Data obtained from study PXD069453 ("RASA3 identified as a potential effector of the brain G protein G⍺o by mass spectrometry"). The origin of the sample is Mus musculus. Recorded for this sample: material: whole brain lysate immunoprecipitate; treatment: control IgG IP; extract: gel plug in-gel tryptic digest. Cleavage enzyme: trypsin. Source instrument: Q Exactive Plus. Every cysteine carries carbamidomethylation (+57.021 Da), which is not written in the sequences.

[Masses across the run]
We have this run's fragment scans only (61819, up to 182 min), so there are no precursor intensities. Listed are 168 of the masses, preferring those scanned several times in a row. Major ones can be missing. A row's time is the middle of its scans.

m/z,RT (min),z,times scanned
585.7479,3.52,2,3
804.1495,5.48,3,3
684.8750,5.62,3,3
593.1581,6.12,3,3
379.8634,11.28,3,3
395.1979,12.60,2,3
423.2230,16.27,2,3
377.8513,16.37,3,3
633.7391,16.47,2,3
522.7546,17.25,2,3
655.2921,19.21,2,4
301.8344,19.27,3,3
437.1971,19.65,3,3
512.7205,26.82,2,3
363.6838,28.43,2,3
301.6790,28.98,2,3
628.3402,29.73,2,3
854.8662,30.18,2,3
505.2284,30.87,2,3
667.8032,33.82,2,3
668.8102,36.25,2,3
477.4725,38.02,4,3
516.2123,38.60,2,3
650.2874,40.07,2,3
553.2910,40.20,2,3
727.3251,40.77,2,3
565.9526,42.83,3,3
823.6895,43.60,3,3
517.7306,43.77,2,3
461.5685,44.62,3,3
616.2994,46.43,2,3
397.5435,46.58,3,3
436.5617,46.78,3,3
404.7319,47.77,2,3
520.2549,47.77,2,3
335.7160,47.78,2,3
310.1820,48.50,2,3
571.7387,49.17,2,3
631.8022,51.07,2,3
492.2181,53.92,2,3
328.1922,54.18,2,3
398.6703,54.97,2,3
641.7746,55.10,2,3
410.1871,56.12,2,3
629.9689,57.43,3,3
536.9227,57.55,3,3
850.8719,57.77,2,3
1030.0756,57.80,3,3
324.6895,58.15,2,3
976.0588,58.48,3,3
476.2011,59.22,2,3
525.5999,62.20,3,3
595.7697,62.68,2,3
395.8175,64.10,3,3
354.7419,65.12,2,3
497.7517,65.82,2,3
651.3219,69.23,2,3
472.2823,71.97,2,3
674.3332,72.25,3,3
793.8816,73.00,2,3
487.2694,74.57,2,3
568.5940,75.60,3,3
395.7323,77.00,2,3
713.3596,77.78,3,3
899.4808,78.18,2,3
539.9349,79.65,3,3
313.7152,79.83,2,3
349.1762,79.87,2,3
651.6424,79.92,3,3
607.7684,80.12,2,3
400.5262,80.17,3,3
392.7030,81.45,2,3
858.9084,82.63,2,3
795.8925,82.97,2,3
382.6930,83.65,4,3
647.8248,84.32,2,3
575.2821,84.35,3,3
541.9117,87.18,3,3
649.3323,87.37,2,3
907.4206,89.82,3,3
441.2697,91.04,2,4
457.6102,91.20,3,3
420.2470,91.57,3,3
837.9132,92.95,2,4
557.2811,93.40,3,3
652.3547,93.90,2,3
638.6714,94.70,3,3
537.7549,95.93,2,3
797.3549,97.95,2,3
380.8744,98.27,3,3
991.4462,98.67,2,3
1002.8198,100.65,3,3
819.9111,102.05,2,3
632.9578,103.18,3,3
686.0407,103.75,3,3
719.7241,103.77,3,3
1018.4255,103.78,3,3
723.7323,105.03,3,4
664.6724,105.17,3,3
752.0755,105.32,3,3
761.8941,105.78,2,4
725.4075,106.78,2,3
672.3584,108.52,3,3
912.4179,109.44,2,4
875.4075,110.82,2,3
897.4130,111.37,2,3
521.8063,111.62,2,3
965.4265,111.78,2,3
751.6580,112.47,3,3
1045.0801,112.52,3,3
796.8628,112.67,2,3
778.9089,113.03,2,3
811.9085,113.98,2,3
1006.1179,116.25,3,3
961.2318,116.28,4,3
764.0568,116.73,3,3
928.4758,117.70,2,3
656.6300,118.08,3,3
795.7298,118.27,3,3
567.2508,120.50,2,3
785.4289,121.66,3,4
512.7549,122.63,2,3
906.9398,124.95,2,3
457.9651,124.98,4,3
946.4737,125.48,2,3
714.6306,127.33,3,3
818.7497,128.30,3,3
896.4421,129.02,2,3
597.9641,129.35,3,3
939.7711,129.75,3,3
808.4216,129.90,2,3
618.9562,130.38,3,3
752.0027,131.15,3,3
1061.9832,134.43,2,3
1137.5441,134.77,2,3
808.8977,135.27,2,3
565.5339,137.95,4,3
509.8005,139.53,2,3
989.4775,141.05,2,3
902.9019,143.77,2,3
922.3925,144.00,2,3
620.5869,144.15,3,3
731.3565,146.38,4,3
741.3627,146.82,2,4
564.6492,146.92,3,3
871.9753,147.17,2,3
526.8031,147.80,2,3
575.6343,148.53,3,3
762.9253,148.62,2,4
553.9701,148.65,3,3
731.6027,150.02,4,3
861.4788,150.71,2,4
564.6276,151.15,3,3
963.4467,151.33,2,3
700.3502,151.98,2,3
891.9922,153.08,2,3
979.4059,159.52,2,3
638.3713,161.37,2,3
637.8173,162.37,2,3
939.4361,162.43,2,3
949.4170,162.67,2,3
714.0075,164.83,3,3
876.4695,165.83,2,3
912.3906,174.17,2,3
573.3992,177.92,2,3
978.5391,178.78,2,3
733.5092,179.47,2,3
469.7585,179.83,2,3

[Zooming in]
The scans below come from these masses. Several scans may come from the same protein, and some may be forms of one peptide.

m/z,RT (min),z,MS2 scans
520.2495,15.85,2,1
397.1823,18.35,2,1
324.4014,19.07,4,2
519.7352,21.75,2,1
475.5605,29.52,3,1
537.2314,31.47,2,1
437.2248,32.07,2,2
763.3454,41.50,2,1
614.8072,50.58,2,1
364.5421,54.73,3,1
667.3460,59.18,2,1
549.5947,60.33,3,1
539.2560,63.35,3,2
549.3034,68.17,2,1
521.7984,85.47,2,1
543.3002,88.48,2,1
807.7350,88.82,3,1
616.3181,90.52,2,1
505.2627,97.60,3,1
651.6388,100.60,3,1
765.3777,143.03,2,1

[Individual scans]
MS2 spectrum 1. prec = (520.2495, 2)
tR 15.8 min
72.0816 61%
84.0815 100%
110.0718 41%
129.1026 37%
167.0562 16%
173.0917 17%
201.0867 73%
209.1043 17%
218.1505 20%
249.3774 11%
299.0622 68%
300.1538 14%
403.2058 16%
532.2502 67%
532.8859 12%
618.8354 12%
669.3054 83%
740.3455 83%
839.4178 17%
Rank 1: EAVAHENNR
How sure: almost certain
From: Gamma-soluble NSF attachment protein (Napg, Q9CWZ7)
Annotation: 403.21 is y_3+, 532.25 is y_4+, 669.31 is y_5+, 740.35 is y_6+, 839.42 is y_7+, 201.09 is b_2+, 300.15 is b_3+, 173.09 is a_2+, 209.10 is internal AH, 72.08 is imm V, 110.07 is imm H

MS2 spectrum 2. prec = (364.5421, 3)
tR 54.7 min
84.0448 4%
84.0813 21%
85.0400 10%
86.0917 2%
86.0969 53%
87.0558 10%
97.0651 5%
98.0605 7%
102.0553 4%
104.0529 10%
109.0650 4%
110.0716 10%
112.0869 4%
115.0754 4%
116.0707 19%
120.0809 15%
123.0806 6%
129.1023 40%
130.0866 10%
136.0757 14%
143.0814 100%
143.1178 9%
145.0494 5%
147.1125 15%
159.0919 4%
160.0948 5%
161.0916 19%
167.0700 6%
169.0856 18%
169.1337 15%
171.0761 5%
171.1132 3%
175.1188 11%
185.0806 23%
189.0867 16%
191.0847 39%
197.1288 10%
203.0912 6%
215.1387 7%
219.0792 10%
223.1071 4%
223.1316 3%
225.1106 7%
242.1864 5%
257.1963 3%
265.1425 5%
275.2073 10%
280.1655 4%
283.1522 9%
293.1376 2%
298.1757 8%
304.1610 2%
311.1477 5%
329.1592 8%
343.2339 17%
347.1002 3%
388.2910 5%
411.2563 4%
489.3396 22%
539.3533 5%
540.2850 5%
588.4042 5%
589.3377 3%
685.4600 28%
Rank 1: SMSTPVTLKK
How sure: almost certain
From: Acyl-coenzyme A thioesterase 9, mitochondrial (Acot9, Q9R0X4) (or a close relative)
Annotation: 147.11 is y_1+, 275.21 is y_2+, 388.29 is y_3+, 489.34 is y_4+, 588.40 is y_5+, 685.46 is y_6+, 343.23 is y_6++, 219.08 is b_2+, 129.10 is y_1-H2O+, 130.09 is y_1-NH3+, 257.20 is y_2-H2O+, 191.08 is a_2+, 280.17 is internal TPV-H2O, 298.18 is internal TPV, 411.26 is internal PVTL, 539.35 is internal PVTLK, 84.08 is imm K-NH3, 86.10 is imm L/I, 104.05 is imm M

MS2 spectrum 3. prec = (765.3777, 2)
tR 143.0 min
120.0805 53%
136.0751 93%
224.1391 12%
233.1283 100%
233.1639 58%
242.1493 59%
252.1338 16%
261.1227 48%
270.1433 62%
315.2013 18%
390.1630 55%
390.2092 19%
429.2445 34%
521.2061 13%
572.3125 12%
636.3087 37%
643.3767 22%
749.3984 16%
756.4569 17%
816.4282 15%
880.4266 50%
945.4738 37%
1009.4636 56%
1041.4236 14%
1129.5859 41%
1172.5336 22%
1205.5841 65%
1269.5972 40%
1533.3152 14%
Rank 1: IFPYEMLM[Oxidation]VTNR
How sure: almost certain
From: Actin-binding LIM protein 1 (Ablim1, Q8K4G5)
Annotation: 390.21 is y_3+, 636.31 is y_5+, 749.40 is y_6+, 880.43 is y_7+, 1009.46 is y_8+, 1172.53 is y_9+, 1269.60 is y_10+, 572.31 is y_5-CH4SO+, 816.43 is y_7-CH4SO+, 945.47 is y_8-CH4SO+, 1205.58 is y_10-CH4SO+, 233.16 is a_2+, 233.13 is internal PY-CO, 261.12 is internal PY, 390.16 is internal PYE, 521.21 is internal PYEM, 120.08 is imm F, 136.08 is imm Y

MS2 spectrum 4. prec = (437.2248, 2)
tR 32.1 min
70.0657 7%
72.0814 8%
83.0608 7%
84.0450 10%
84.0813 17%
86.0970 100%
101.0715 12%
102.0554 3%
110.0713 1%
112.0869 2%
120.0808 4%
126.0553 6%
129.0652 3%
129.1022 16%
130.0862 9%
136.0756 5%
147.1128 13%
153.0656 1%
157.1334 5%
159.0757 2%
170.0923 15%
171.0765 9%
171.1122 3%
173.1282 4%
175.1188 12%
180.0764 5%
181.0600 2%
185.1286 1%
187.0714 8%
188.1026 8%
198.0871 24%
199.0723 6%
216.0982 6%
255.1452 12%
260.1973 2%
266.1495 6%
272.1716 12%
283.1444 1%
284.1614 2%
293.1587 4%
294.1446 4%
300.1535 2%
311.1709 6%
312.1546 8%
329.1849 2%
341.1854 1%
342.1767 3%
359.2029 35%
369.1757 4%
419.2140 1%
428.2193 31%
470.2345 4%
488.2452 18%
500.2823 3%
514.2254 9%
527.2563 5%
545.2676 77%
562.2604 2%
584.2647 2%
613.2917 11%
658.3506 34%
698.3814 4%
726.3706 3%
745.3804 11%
Rank 1: QSLGESPR
How sure: almost certain
From: Actin-binding LIM protein 1 (Ablim1, Q8K4G5)
Annotation: 175.12 is y_1+, 272.17 is y_2+, 359.20 is y_3+, 488.25 is y_4+, 545.27 is y_5+, 658.35 is y_6+, 745.38 is y_7+, 216.10 is b_2+, 329.18 is b_3+, 255.15 is y_2-NH3+, 342.18 is y_3-NH3+, 470.23 is y_4-H2O+, 527.26 is y_5-H2O+, 198.09 is b_2-H2O+, 199.07 is b_2-NH3+, 311.17 is b_3-H2O+, 312.15 is b_3-NH3+, 369.18 is b_4-NH3+, 584.26 is b_6-H2O+, 101.07 is a_1+, 188.10 is a_2+, 428.22 is precursor-H2O++, 159.08 is internal GE-CO, 171.11 is internal LG, 187.07 is internal GE, 300.15 is internal LGE, 70.07 is imm P, 84.05 is imm E-H2O, 86.10 is imm L/I, 102.06 is imm E, 112.09 is imm R-NH3

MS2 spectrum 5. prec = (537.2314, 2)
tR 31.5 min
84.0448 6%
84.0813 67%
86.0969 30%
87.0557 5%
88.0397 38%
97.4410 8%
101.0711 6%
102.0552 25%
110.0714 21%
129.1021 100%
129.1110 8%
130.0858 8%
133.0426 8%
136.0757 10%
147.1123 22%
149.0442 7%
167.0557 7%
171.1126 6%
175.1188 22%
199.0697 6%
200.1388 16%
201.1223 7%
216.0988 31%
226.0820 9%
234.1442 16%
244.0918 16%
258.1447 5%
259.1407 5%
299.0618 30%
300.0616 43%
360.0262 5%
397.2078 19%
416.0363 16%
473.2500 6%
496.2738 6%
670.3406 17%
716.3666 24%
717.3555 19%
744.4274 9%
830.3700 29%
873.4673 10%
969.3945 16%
Rank 1: NECSSVYSK
How sure: almost certain
From: Dystonin (Dst, Q91ZU6)
Annotation: 147.11 is y_1+, 234.14 is y_2+, 397.21 is y_3+, 496.27 is y_4+, 670.34 is y_6+, 830.37 is y_7+, 244.09 is b_2+, 129.10 is y_1-H2O+, 130.09 is y_1-NH3+, 226.08 is b_2-H2O+, 87.06 is a_1+, 216.10 is a_2+, 84.04 is imm E-H2O, 84.08 is imm K-NH3, 102.06 is imm E, 133.04 is imm C(cam), 136.08 is imm Y

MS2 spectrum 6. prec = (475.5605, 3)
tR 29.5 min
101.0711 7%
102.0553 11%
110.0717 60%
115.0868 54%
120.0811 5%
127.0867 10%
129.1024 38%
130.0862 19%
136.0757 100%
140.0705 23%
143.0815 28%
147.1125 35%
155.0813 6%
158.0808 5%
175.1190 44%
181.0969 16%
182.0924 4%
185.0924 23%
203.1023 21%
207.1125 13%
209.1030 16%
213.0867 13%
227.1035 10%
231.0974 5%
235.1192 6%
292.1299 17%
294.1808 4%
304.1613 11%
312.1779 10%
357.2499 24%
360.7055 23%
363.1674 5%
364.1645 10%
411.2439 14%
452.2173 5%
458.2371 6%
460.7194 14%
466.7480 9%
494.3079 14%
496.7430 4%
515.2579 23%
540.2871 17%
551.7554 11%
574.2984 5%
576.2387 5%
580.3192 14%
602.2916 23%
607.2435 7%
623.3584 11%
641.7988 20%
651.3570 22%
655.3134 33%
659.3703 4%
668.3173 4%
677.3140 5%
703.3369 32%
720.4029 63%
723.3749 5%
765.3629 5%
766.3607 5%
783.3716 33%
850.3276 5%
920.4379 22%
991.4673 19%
Rank 1: AAYQAHQDEVHR
How sure: almost certain
From: Janus kinase and microtubule-interacting protein 1 (Jakmip1, Q8BVL9)
Annotation: 175.12 is y_1+, 312.18 is y_2+, 411.24 is y_3+, 540.29 is y_4+, 655.31 is y_5+, 783.37 is y_6+, 920.44 is y_7+, 460.72 is y_7++, 991.47 is y_8+, 641.80 is y_10++, 677.31 is y_11++, 143.08 is b_2+, 765.36 is y_6-H2O+, 551.76 is y_9-NH3++, 668.32 is y_11-H2O++, 115.09 is a_2+, 209.10 is internal AH, 292.13 is internal YQ, 363.17 is internal AYQ, 101.07 is imm Q, 102.06 is imm E, 110.07 is imm H, 136.08 is imm Y

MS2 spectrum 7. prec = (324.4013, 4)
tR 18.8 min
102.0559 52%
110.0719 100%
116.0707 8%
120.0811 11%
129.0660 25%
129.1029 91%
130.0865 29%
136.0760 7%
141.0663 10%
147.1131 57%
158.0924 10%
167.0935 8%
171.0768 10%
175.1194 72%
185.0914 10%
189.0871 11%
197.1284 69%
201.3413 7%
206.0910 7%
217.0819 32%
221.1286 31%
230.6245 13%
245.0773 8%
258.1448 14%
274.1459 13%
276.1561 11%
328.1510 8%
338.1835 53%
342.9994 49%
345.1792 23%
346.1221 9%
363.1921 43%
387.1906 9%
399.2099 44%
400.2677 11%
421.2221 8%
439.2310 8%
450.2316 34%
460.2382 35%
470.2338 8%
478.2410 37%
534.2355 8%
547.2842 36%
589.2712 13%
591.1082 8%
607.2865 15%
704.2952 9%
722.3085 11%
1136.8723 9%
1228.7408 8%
Rank 1: unidentified

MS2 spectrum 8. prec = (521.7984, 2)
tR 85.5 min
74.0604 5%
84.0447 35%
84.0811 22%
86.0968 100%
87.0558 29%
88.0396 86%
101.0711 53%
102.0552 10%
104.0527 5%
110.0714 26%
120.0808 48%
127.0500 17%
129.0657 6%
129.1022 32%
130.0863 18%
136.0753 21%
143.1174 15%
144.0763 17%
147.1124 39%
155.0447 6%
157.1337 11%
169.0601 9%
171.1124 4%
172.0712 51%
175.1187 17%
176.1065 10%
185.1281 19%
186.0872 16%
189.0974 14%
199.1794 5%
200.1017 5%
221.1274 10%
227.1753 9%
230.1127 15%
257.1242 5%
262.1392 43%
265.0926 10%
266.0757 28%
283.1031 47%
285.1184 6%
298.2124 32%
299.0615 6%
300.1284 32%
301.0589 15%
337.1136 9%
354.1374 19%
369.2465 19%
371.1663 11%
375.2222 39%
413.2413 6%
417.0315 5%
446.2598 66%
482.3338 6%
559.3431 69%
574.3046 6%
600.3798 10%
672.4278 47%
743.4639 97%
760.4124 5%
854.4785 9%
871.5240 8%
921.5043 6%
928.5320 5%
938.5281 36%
Rank 1: NGQALLALDK
How sure: almost certain
From: Actin-binding LIM protein 1 (Ablim1, Q8K4G5)
Annotation: 147.11 is y_1+, 262.14 is y_2+, 375.22 is y_3+, 446.26 is y_4+, 559.34 is y_5+, 672.43 is y_6+, 743.46 is y_7+, 871.52 is y_8+, 172.07 is b_2+, 300.13 is b_3+, 371.17 is b_4+, 129.10 is y_1-H2O+, 130.09 is y_1-NH3+, 155.04 is b_2-NH3+, 283.10 is b_3-NH3+, 354.14 is b_4-NH3+, 87.06 is a_1+, 144.08 is a_2+, 157.13 is internal AL-CO, 185.13 is internal AL, 186.09 is internal GQ, 199.18 is internal LL-CO, 200.10 is internal QA, 227.18 is internal LL, 257.12 is internal GQA, 298.21 is internal ALL, 369.25 is internal ALLA, 413.24 is internal LALD, 84.04 is imm Q-NH3, 84.08 is imm K-NH3, 86.10 is imm L/I, 88.04 is imm D, 101.07 is imm Q

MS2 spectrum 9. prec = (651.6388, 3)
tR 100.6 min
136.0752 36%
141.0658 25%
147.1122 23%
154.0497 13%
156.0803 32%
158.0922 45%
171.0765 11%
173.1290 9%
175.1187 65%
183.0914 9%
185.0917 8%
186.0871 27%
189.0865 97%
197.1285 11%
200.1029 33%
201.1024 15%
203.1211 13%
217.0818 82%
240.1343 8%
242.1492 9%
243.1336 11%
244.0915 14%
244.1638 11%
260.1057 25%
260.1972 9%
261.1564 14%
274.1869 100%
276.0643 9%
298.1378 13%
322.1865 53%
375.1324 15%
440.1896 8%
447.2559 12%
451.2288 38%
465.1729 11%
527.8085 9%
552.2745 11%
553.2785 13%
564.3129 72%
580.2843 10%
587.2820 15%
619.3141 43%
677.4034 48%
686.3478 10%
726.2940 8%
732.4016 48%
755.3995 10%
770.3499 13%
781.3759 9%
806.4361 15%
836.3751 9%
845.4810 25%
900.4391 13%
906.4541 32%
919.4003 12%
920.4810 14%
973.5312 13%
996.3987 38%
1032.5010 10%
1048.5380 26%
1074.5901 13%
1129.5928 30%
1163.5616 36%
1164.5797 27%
Rank 1: SEMQDAKDQNELLEFR
How sure: almost certain
From: Janus kinase and microtubule-interacting protein 1 (Jakmip1, Q8BVL9)
Annotation: 175.12 is y_1+, 322.19 is y_2+, 451.23 is y_3+, 564.31 is y_4+, 806.44 is y_6+, 920.48 is y_7+, 1048.54 is y_8+, 1163.56 is y_9+, 217.08 is b_2+, 158.09 is y_1-NH3+, 189.09 is a_2+, 375.13 is internal MQD

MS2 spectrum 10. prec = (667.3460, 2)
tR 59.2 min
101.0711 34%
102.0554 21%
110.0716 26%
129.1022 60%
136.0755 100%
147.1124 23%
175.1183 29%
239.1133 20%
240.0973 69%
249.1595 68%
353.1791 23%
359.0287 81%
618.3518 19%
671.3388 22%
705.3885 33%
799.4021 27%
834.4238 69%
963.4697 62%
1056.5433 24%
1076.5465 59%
Rank 1: no reliable match

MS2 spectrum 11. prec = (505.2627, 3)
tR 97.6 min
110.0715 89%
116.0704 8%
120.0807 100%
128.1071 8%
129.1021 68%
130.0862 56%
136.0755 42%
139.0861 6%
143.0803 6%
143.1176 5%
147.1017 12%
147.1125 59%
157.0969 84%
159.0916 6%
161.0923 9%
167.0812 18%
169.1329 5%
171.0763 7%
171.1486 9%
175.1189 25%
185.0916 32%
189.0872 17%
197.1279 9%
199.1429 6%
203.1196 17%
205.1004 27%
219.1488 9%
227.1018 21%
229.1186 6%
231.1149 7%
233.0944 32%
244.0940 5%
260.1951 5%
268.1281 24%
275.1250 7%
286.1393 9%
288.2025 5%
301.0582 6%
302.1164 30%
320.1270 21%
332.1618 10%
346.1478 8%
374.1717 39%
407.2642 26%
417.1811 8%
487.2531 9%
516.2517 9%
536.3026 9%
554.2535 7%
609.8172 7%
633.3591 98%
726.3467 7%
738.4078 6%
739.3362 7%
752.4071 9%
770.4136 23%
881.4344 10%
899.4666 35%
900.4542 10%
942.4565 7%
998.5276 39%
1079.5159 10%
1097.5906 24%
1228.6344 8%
Rank 1: PSTMVVEHPEFLK
How sure: almost certain
From: Gelsolin (Gsn, P13020)
Annotation: 147.11 is y_1+, 260.20 is y_2+, 407.26 is y_3+, 536.30 is y_4+, 633.36 is y_5+, 770.41 is y_6+, 899.47 is y_7+, 998.53 is y_8+, 1097.59 is y_9+, 1228.63 is y_10+, 185.09 is b_2+, 286.14 is b_3+, 417.18 is b_4+, 516.25 is b_5+, 881.43 is b_8+, 554.25 is b_10++, 129.10 is y_1-H2O+, 130.09 is y_1-NH3+, 752.41 is y_6-H2O+, 167.08 is b_2-H2O+, 268.13 is b_3-H2O+, 726.35 is b_7-H2O+, 157.10 is a_2+, 161.09 is internal ST-CO, 171.08 is internal ST-H2O, 171.15 is internal VV-CO, 189.09 is internal ST, 199.14 is internal VV, 203.12 is internal MV-CO, 205.10 is internal TM-CO, 227.10 is internal PE, 229.12 is internal VE, 231.11 is internal MV, 233.09 is internal TM, 302.12 is internal STM-H2O, 320.13 is internal STM, 332.16 is internal TMV, 374.17 is internal PEF, 487.25 is internal PEFL, 110.07 is imm H, 120.08 is imm F

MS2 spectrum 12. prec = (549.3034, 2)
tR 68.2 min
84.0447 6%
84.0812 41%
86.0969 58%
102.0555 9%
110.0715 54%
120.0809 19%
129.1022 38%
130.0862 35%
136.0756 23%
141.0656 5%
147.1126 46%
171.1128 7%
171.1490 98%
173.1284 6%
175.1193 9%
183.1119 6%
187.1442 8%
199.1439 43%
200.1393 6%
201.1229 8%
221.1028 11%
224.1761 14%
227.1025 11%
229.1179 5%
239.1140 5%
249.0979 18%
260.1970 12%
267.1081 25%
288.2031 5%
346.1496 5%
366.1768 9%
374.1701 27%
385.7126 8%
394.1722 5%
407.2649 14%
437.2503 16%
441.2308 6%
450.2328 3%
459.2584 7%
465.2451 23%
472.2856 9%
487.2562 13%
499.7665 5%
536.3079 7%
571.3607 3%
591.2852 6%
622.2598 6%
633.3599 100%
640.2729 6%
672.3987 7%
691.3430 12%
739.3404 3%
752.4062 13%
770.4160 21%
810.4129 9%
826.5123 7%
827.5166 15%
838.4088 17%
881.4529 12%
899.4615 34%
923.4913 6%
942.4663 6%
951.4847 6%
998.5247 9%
Compared with scan 11, this peptide measures about 416.17 Da lighter. Shared peaks include scan 11's y_1+, y_2+, y_3+, y_4+, y_5+, y_6+, y_7+ and y_8+.
Rank 1: VVEHPEFLK
How sure: almost certain
From: Gelsolin (Gsn, P13020)
Annotation: 147.11 is y_1+, 260.20 is y_2+, 407.26 is y_3+, 536.31 is y_4+, 633.36 is y_5+, 770.42 is y_6+, 385.71 is y_6++, 899.46 is y_7+, 450.23 is y_7++, 998.52 is y_8+, 499.77 is y_8++, 199.14 is b_2+, 465.25 is b_4+, 691.34 is b_6+, 838.41 is b_7+, 951.48 is b_8+, 129.10 is y_1-H2O+, 130.09 is y_1-NH3+, 752.41 is y_6-H2O+, 881.45 is y_7-H2O+, 441.23 is y_7-H2O++, 171.15 is a_2+, 437.25 is a_4+, 810.41 is a_7+, 923.49 is a_8+, 201.12 is internal VE-CO, 227.10 is internal PE, 229.12 is internal VE, 239.11 is internal EH-CO, 249.10 is internal EH-H2O, 267.11 is internal EH, 366.18 is internal VEH, 374.17 is internal PEF, 487.26 is internal PEFL, 84.04 is imm E-H2O, 84.08 is imm K-NH3, 86.10 is imm L/I, 102.06 is imm E, 110.07 is imm H, 120.08 is imm F

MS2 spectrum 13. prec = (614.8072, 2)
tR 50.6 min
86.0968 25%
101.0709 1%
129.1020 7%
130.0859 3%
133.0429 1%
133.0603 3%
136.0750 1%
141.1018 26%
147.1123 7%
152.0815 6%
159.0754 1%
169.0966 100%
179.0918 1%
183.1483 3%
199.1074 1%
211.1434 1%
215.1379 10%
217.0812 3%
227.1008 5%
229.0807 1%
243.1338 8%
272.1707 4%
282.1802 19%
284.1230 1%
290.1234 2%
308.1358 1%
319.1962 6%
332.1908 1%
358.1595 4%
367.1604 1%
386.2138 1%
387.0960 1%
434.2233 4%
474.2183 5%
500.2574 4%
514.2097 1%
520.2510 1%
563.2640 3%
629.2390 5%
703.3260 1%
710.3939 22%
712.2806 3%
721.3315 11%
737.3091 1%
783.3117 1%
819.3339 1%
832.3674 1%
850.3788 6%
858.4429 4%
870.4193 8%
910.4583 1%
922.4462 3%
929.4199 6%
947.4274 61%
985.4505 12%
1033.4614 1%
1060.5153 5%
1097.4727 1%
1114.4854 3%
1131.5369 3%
Rank 1: PALPEGTEDTAK
How sure: almost certain
From: Gelsolin (Gsn, P13020)
Annotation: 147.11 is y_1+, 319.20 is y_3+, 434.22 is y_4+, 563.26 is y_5+, 721.33 is y_7+, 850.38 is y_8+, 947.43 is y_9+, 474.22 is y_9++, 1060.52 is y_10+, 169.10 is b_2+, 282.18 is b_3+, 129.10 is y_1-H2O+, 130.09 is y_1-NH3+, 703.33 is y_7-H2O+, 832.37 is y_8-H2O+, 929.42 is y_9-H2O+, 141.10 is a_2+, 159.08 is internal GT, 183.15 is internal LP-CO, 199.11 is internal PE-CO, 211.14 is internal LP, 217.08 is internal DT, 227.10 is internal PE, 284.12 is internal PEG, 514.21 is internal PEGTE, 629.24 is internal PEGTED, 86.10 is imm L/I

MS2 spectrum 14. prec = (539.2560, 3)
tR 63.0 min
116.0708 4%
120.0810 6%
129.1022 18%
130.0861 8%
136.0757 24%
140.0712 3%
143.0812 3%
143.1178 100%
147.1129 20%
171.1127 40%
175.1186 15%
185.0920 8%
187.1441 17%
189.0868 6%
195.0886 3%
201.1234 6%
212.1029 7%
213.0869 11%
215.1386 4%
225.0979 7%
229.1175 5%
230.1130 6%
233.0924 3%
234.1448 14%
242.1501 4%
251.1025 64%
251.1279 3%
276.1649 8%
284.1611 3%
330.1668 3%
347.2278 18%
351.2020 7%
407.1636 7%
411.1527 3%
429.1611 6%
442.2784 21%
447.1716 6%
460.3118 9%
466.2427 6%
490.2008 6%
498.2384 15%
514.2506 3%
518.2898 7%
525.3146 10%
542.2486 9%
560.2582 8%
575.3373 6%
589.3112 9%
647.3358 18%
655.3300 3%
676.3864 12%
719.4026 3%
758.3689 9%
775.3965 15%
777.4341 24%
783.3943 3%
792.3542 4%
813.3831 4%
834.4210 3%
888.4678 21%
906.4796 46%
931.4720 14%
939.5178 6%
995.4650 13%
Rank 1: DYQTLPDGHM[Oxidation]PAVR
How sure: highly likely
From: Actin-binding LIM protein 1 (Ablim1, Q8K4G5)
Annotation: 175.12 is y_1+, 442.28 is y_4+, 589.31 is y_5+, 783.39 is y_7+, 995.47 is y_9+, 498.24 is y_9++, 407.16 is b_3+, 525.31 is y_5-CH4SO+, 834.42 is y_8-CH4SO+, 931.47 is y_9-CH4SO+, 466.24 is y_9-CH4SO++, 490.20 is b_4-H2O+, 251.10 is a_2+, 136.08 is imm Y
Probable second peptide in the scan: AVETTDIISK, 2+, precursor 538.80. Ions: 147.11 is y_1+, 171.11 is b_2+, 234.14 is y_2+, 347.23 is y_3+, 460.31 is y_4+, 575.34 is y_5+, 676.39 is y_6+, 777.43 is y_7+, 906.48 is y_8+

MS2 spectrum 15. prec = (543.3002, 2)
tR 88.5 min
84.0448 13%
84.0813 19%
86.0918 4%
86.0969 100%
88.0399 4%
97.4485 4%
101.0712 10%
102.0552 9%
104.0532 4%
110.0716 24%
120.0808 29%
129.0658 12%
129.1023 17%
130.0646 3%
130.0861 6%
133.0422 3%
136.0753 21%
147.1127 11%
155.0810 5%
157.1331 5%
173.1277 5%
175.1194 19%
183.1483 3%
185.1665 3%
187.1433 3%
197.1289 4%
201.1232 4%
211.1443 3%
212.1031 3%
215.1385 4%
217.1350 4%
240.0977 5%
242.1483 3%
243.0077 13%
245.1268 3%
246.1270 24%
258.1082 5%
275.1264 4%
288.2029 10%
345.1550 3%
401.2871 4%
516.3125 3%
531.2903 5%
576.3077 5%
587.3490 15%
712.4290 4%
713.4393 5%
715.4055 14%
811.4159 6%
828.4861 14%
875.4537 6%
Rank 1: EQLQADLLR
How sure: almost certain
From: Janus kinase and microtubule-interacting protein 1 (Jakmip1, Q8BVL9)
Annotation: 175.12 is y_1+, 288.20 is y_2+, 401.29 is y_3+, 516.31 is y_4+, 587.35 is y_5+, 715.41 is y_6+, 828.49 is y_7+, 258.11 is b_2+, 240.10 is b_2-H2O+, 102.06 is a_1+, 84.04 is imm E-H2O, 86.10 is imm L/I, 88.04 is imm D, 101.07 is imm Q

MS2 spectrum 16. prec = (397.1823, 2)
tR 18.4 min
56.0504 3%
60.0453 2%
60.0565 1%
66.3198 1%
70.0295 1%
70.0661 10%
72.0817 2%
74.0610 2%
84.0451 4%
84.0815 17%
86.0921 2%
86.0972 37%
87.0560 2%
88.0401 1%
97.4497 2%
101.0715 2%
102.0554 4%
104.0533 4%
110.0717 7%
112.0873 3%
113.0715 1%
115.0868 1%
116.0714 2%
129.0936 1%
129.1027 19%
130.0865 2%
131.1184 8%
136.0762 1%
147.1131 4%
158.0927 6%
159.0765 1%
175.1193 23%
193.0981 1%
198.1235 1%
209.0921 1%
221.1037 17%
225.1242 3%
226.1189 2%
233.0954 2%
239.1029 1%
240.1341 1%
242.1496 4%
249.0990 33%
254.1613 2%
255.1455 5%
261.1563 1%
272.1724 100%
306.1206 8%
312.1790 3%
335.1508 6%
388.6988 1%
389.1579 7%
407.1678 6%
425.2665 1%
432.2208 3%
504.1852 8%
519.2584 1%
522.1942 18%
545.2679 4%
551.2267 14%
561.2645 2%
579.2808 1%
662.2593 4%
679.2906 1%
Rank 1: [Gln->pyro-Glu]-QHGTDPR
How sure: almost certain
From: a variant or close relative of Actin-binding LIM protein 1 (Ablim1, Q8K4G5)
Annotation: 175.12 is y_1+, 272.17 is y_2+, 545.27 is y_5+, 249.10 is b_2+, 306.12 is b_3+, 407.17 is b_4+, 522.19 is b_5+, 158.09 is y_1-NH3+, 254.16 is y_2-H2O+, 255.15 is y_2-NH3+, 389.16 is b_4-H2O+, 504.19 is b_5-H2O+, 84.05 is a_1+, 221.10 is a_2+, 159.08 is internal GT, 70.07 is imm P, 74.06 is imm T, 88.04 is imm D, 101.07 is imm Q, 110.07 is imm H, 112.09 is imm R-NH3

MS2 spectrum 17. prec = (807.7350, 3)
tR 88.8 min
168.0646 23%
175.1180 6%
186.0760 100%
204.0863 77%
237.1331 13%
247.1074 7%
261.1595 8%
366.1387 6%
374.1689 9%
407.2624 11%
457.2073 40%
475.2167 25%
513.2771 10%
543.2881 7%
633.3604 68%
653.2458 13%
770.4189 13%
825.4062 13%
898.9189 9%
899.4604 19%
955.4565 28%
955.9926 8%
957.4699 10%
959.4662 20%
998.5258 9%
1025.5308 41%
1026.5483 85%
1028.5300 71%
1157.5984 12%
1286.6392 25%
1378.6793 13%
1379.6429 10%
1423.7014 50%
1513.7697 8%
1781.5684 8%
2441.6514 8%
Rank 1: VSEARPSTMVVEHPEFLK plus O-linked sugar of composition HexNAc1Hex1 (+365.132 Da), site not determined
How sure: highly likely
From: Gelsolin (Gsn, P13020)
Annotation: 407.26 is y_3+, 633.36 is y_5+, 770.42 is y_6+, 899.46 is y_7+, 998.53 is y_8+, 1513.77 is y_13+, 543.29 is b_5+, 959.47 is b_9+, 1157.60 is b_11+, 1286.64 is b_12+, 1423.70 is b_13+, 825.41 is b_15++, 168.06 is HexNAc-2H2O, 186.08 is HexNAc-H2O, 204.09 is HexNAc, 366.14 is HexHexNAc, 1028.53 is Y0++, 261.16 is internal FL, 374.17 is internal PEF

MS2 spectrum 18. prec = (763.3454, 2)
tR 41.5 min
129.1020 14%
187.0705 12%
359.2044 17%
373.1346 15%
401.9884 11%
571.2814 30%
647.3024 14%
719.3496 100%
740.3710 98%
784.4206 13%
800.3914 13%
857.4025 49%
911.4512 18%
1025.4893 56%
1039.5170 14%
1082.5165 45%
Rank 1: ADADAGPAGGTAPDSPR
How sure: almost certain
From: Cytohesin-2 (Cyth2, A0A991EQU8)
Annotation: 359.20 is y_3+, 571.28 is y_5+, 800.39 is y_8+, 857.40 is y_9+, 1025.49 is y_11+, 1082.52 is y_12+, 187.07 is b_2+, 373.13 is b_4+

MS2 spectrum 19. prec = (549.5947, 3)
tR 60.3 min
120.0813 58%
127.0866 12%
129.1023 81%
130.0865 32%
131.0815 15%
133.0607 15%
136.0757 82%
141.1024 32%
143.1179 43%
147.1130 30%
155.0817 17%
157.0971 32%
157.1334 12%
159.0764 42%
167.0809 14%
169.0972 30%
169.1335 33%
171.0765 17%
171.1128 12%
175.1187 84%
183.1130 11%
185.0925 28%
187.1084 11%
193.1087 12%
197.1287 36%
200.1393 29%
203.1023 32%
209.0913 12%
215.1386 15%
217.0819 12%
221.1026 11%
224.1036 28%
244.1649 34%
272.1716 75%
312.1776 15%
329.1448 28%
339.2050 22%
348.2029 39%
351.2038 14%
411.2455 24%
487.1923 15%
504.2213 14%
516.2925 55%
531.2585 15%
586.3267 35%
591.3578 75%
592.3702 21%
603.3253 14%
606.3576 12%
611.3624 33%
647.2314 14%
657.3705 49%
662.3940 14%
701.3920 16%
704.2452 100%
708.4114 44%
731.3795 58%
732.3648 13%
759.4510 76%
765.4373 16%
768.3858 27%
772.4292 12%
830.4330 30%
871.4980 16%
Rank 1: HSDFCGPSPAPLHPK
How sure: almost certain
From: MAP/microtubule affinity-regulating kinase 4 (Mark4, Q8CIP4)
Annotation: 147.11 is y_1+, 244.16 is y_2+, 591.36 is y_5+, 662.39 is y_6+, 759.45 is y_7+, 487.19 is b_4+, 647.23 is b_5+, 704.25 is b_6+, 129.10 is y_1-H2O+, 130.09 is y_1-NH3+, 348.20 is internal PLH, 516.29 is internal PAPLH, 120.08 is imm F

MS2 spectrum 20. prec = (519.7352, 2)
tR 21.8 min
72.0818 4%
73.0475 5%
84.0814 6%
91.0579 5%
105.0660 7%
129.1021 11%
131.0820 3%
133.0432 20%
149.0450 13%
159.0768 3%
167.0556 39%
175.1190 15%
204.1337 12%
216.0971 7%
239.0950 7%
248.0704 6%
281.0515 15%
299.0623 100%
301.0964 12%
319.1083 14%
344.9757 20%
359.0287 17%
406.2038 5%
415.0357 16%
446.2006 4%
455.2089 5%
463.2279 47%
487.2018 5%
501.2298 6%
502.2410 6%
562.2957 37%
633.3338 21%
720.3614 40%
Rank 1: ASCSAVGSGSR
How sure: almost certain
From: MAP/microtubule affinity-regulating kinase 4 (Mark4, Q8CIP4)
Annotation: 175.12 is y_1+, 406.20 is y_4+, 463.23 is y_5+, 562.30 is y_6+, 633.33 is y_7+, 720.36 is y_8+, 159.08 is b_2+, 319.11 is b_3+, 446.20 is y_5-NH3+, 301.10 is b_3-H2O+, 131.08 is a_2+, 72.08 is imm V, 133.04 is imm C(cam)

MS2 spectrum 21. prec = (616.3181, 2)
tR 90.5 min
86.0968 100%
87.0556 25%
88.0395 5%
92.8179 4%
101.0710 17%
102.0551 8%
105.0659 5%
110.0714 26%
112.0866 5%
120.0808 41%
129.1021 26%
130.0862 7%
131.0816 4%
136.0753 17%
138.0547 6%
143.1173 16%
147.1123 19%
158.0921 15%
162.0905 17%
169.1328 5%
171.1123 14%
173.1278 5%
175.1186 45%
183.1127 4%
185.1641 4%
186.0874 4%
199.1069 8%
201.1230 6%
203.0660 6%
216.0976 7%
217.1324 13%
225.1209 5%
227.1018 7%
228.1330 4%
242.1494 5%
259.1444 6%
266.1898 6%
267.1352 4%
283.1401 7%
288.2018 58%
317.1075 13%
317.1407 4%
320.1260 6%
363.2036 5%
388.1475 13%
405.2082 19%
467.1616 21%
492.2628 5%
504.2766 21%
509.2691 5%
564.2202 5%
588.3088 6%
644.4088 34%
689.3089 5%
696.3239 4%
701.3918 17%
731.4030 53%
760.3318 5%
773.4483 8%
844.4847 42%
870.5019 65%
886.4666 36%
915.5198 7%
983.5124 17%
Rank 1: SDNALNLVTER
How sure: almost certain
From: Prickle-like protein 1 (Prickle1, Q3U5C7)
Annotation: 175.12 is y_1+, 405.21 is y_3+, 504.28 is y_4+, 731.40 is y_6+, 844.48 is y_7+, 915.52 is y_8+, 203.07 is b_2+, 317.11 is b_3+, 388.15 is b_4+, 158.09 is y_1-NH3+, 86.10 is imm L/I, 87.06 is imm N, 88.04 is imm D, 102.06 is imm E, 112.09 is imm R-NH3

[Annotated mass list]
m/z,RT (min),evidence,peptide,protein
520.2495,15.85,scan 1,EAVAHENNR,Napg
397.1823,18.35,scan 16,[Gln->pyro-Glu]-QHGTDPR,a variant or close relative of Ablim1
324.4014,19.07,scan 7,unknown,-
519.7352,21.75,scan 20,ASCSAVGSGSR,Mark4
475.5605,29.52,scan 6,AAYQAHQDEVHR,Jakmip1
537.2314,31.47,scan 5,NECSSVYSK,Dst
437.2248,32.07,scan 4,QSLGESPR,Ablim1
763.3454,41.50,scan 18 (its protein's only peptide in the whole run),ADADAGPAGGTAPDSPR,Cyth2 (rests on one peptide)
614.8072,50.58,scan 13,PALPEGTEDTAK,Gsn
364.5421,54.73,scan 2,SMSTPVTLKK,Acot9 (or a close relative)
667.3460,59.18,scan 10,unknown,-
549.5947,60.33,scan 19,HSDFCGPSPAPLHPK,Mark4
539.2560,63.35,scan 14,DYQTLPDGHM[Oxidation]PAVR,Ablim1
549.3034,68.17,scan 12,VVEHPEFLK,Gsn
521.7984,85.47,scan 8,NGQALLALDK,Ablim1
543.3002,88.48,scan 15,EQLQADLLR,Jakmip1
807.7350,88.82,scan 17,"VSEARPSTMVVEHPEFLK and O-linked sugar of composition HexNAc1Hex1 (+365.132 Da), position not fixed by the fragments",Gsn
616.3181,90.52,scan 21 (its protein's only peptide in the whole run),SDNALNLVTER,Prickle1 (rests on one peptide)
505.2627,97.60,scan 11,PSTMVVEHPEFLK,Gsn
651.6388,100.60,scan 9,SEMQDAKDQNELLEFR,Jakmip1
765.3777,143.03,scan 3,IFPYEMLM[Oxidation]VTNR,Ablim1

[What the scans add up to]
- Scans 3, 4, 8, 14 and 16: 5 peptides of Actin-binding LIM protein 1 (Ablim1, Q8K4G5) or of its close relatives.
- Scans 6, 9 and 15: 3 peptides of Janus kinase and microtubule-interacting protein 1 (Jakmip1, Q8BVL9). These scans cover residues 185-196, 523-531 and 582-597 of its 626 residues.
- Scans 11, 12, 13 and 17: 4 peptides of Gelsolin (Gsn, P13020). These scans cover residues 42-59 and 276-287 of its 780 residues.
- Scans 19 and 20: 2 peptides of MAP/microtubule affinity-regulating kinase 4 (Mark4, Q8CIP4). These scans cover residues 422-436 and 457-467 of its 752 residues.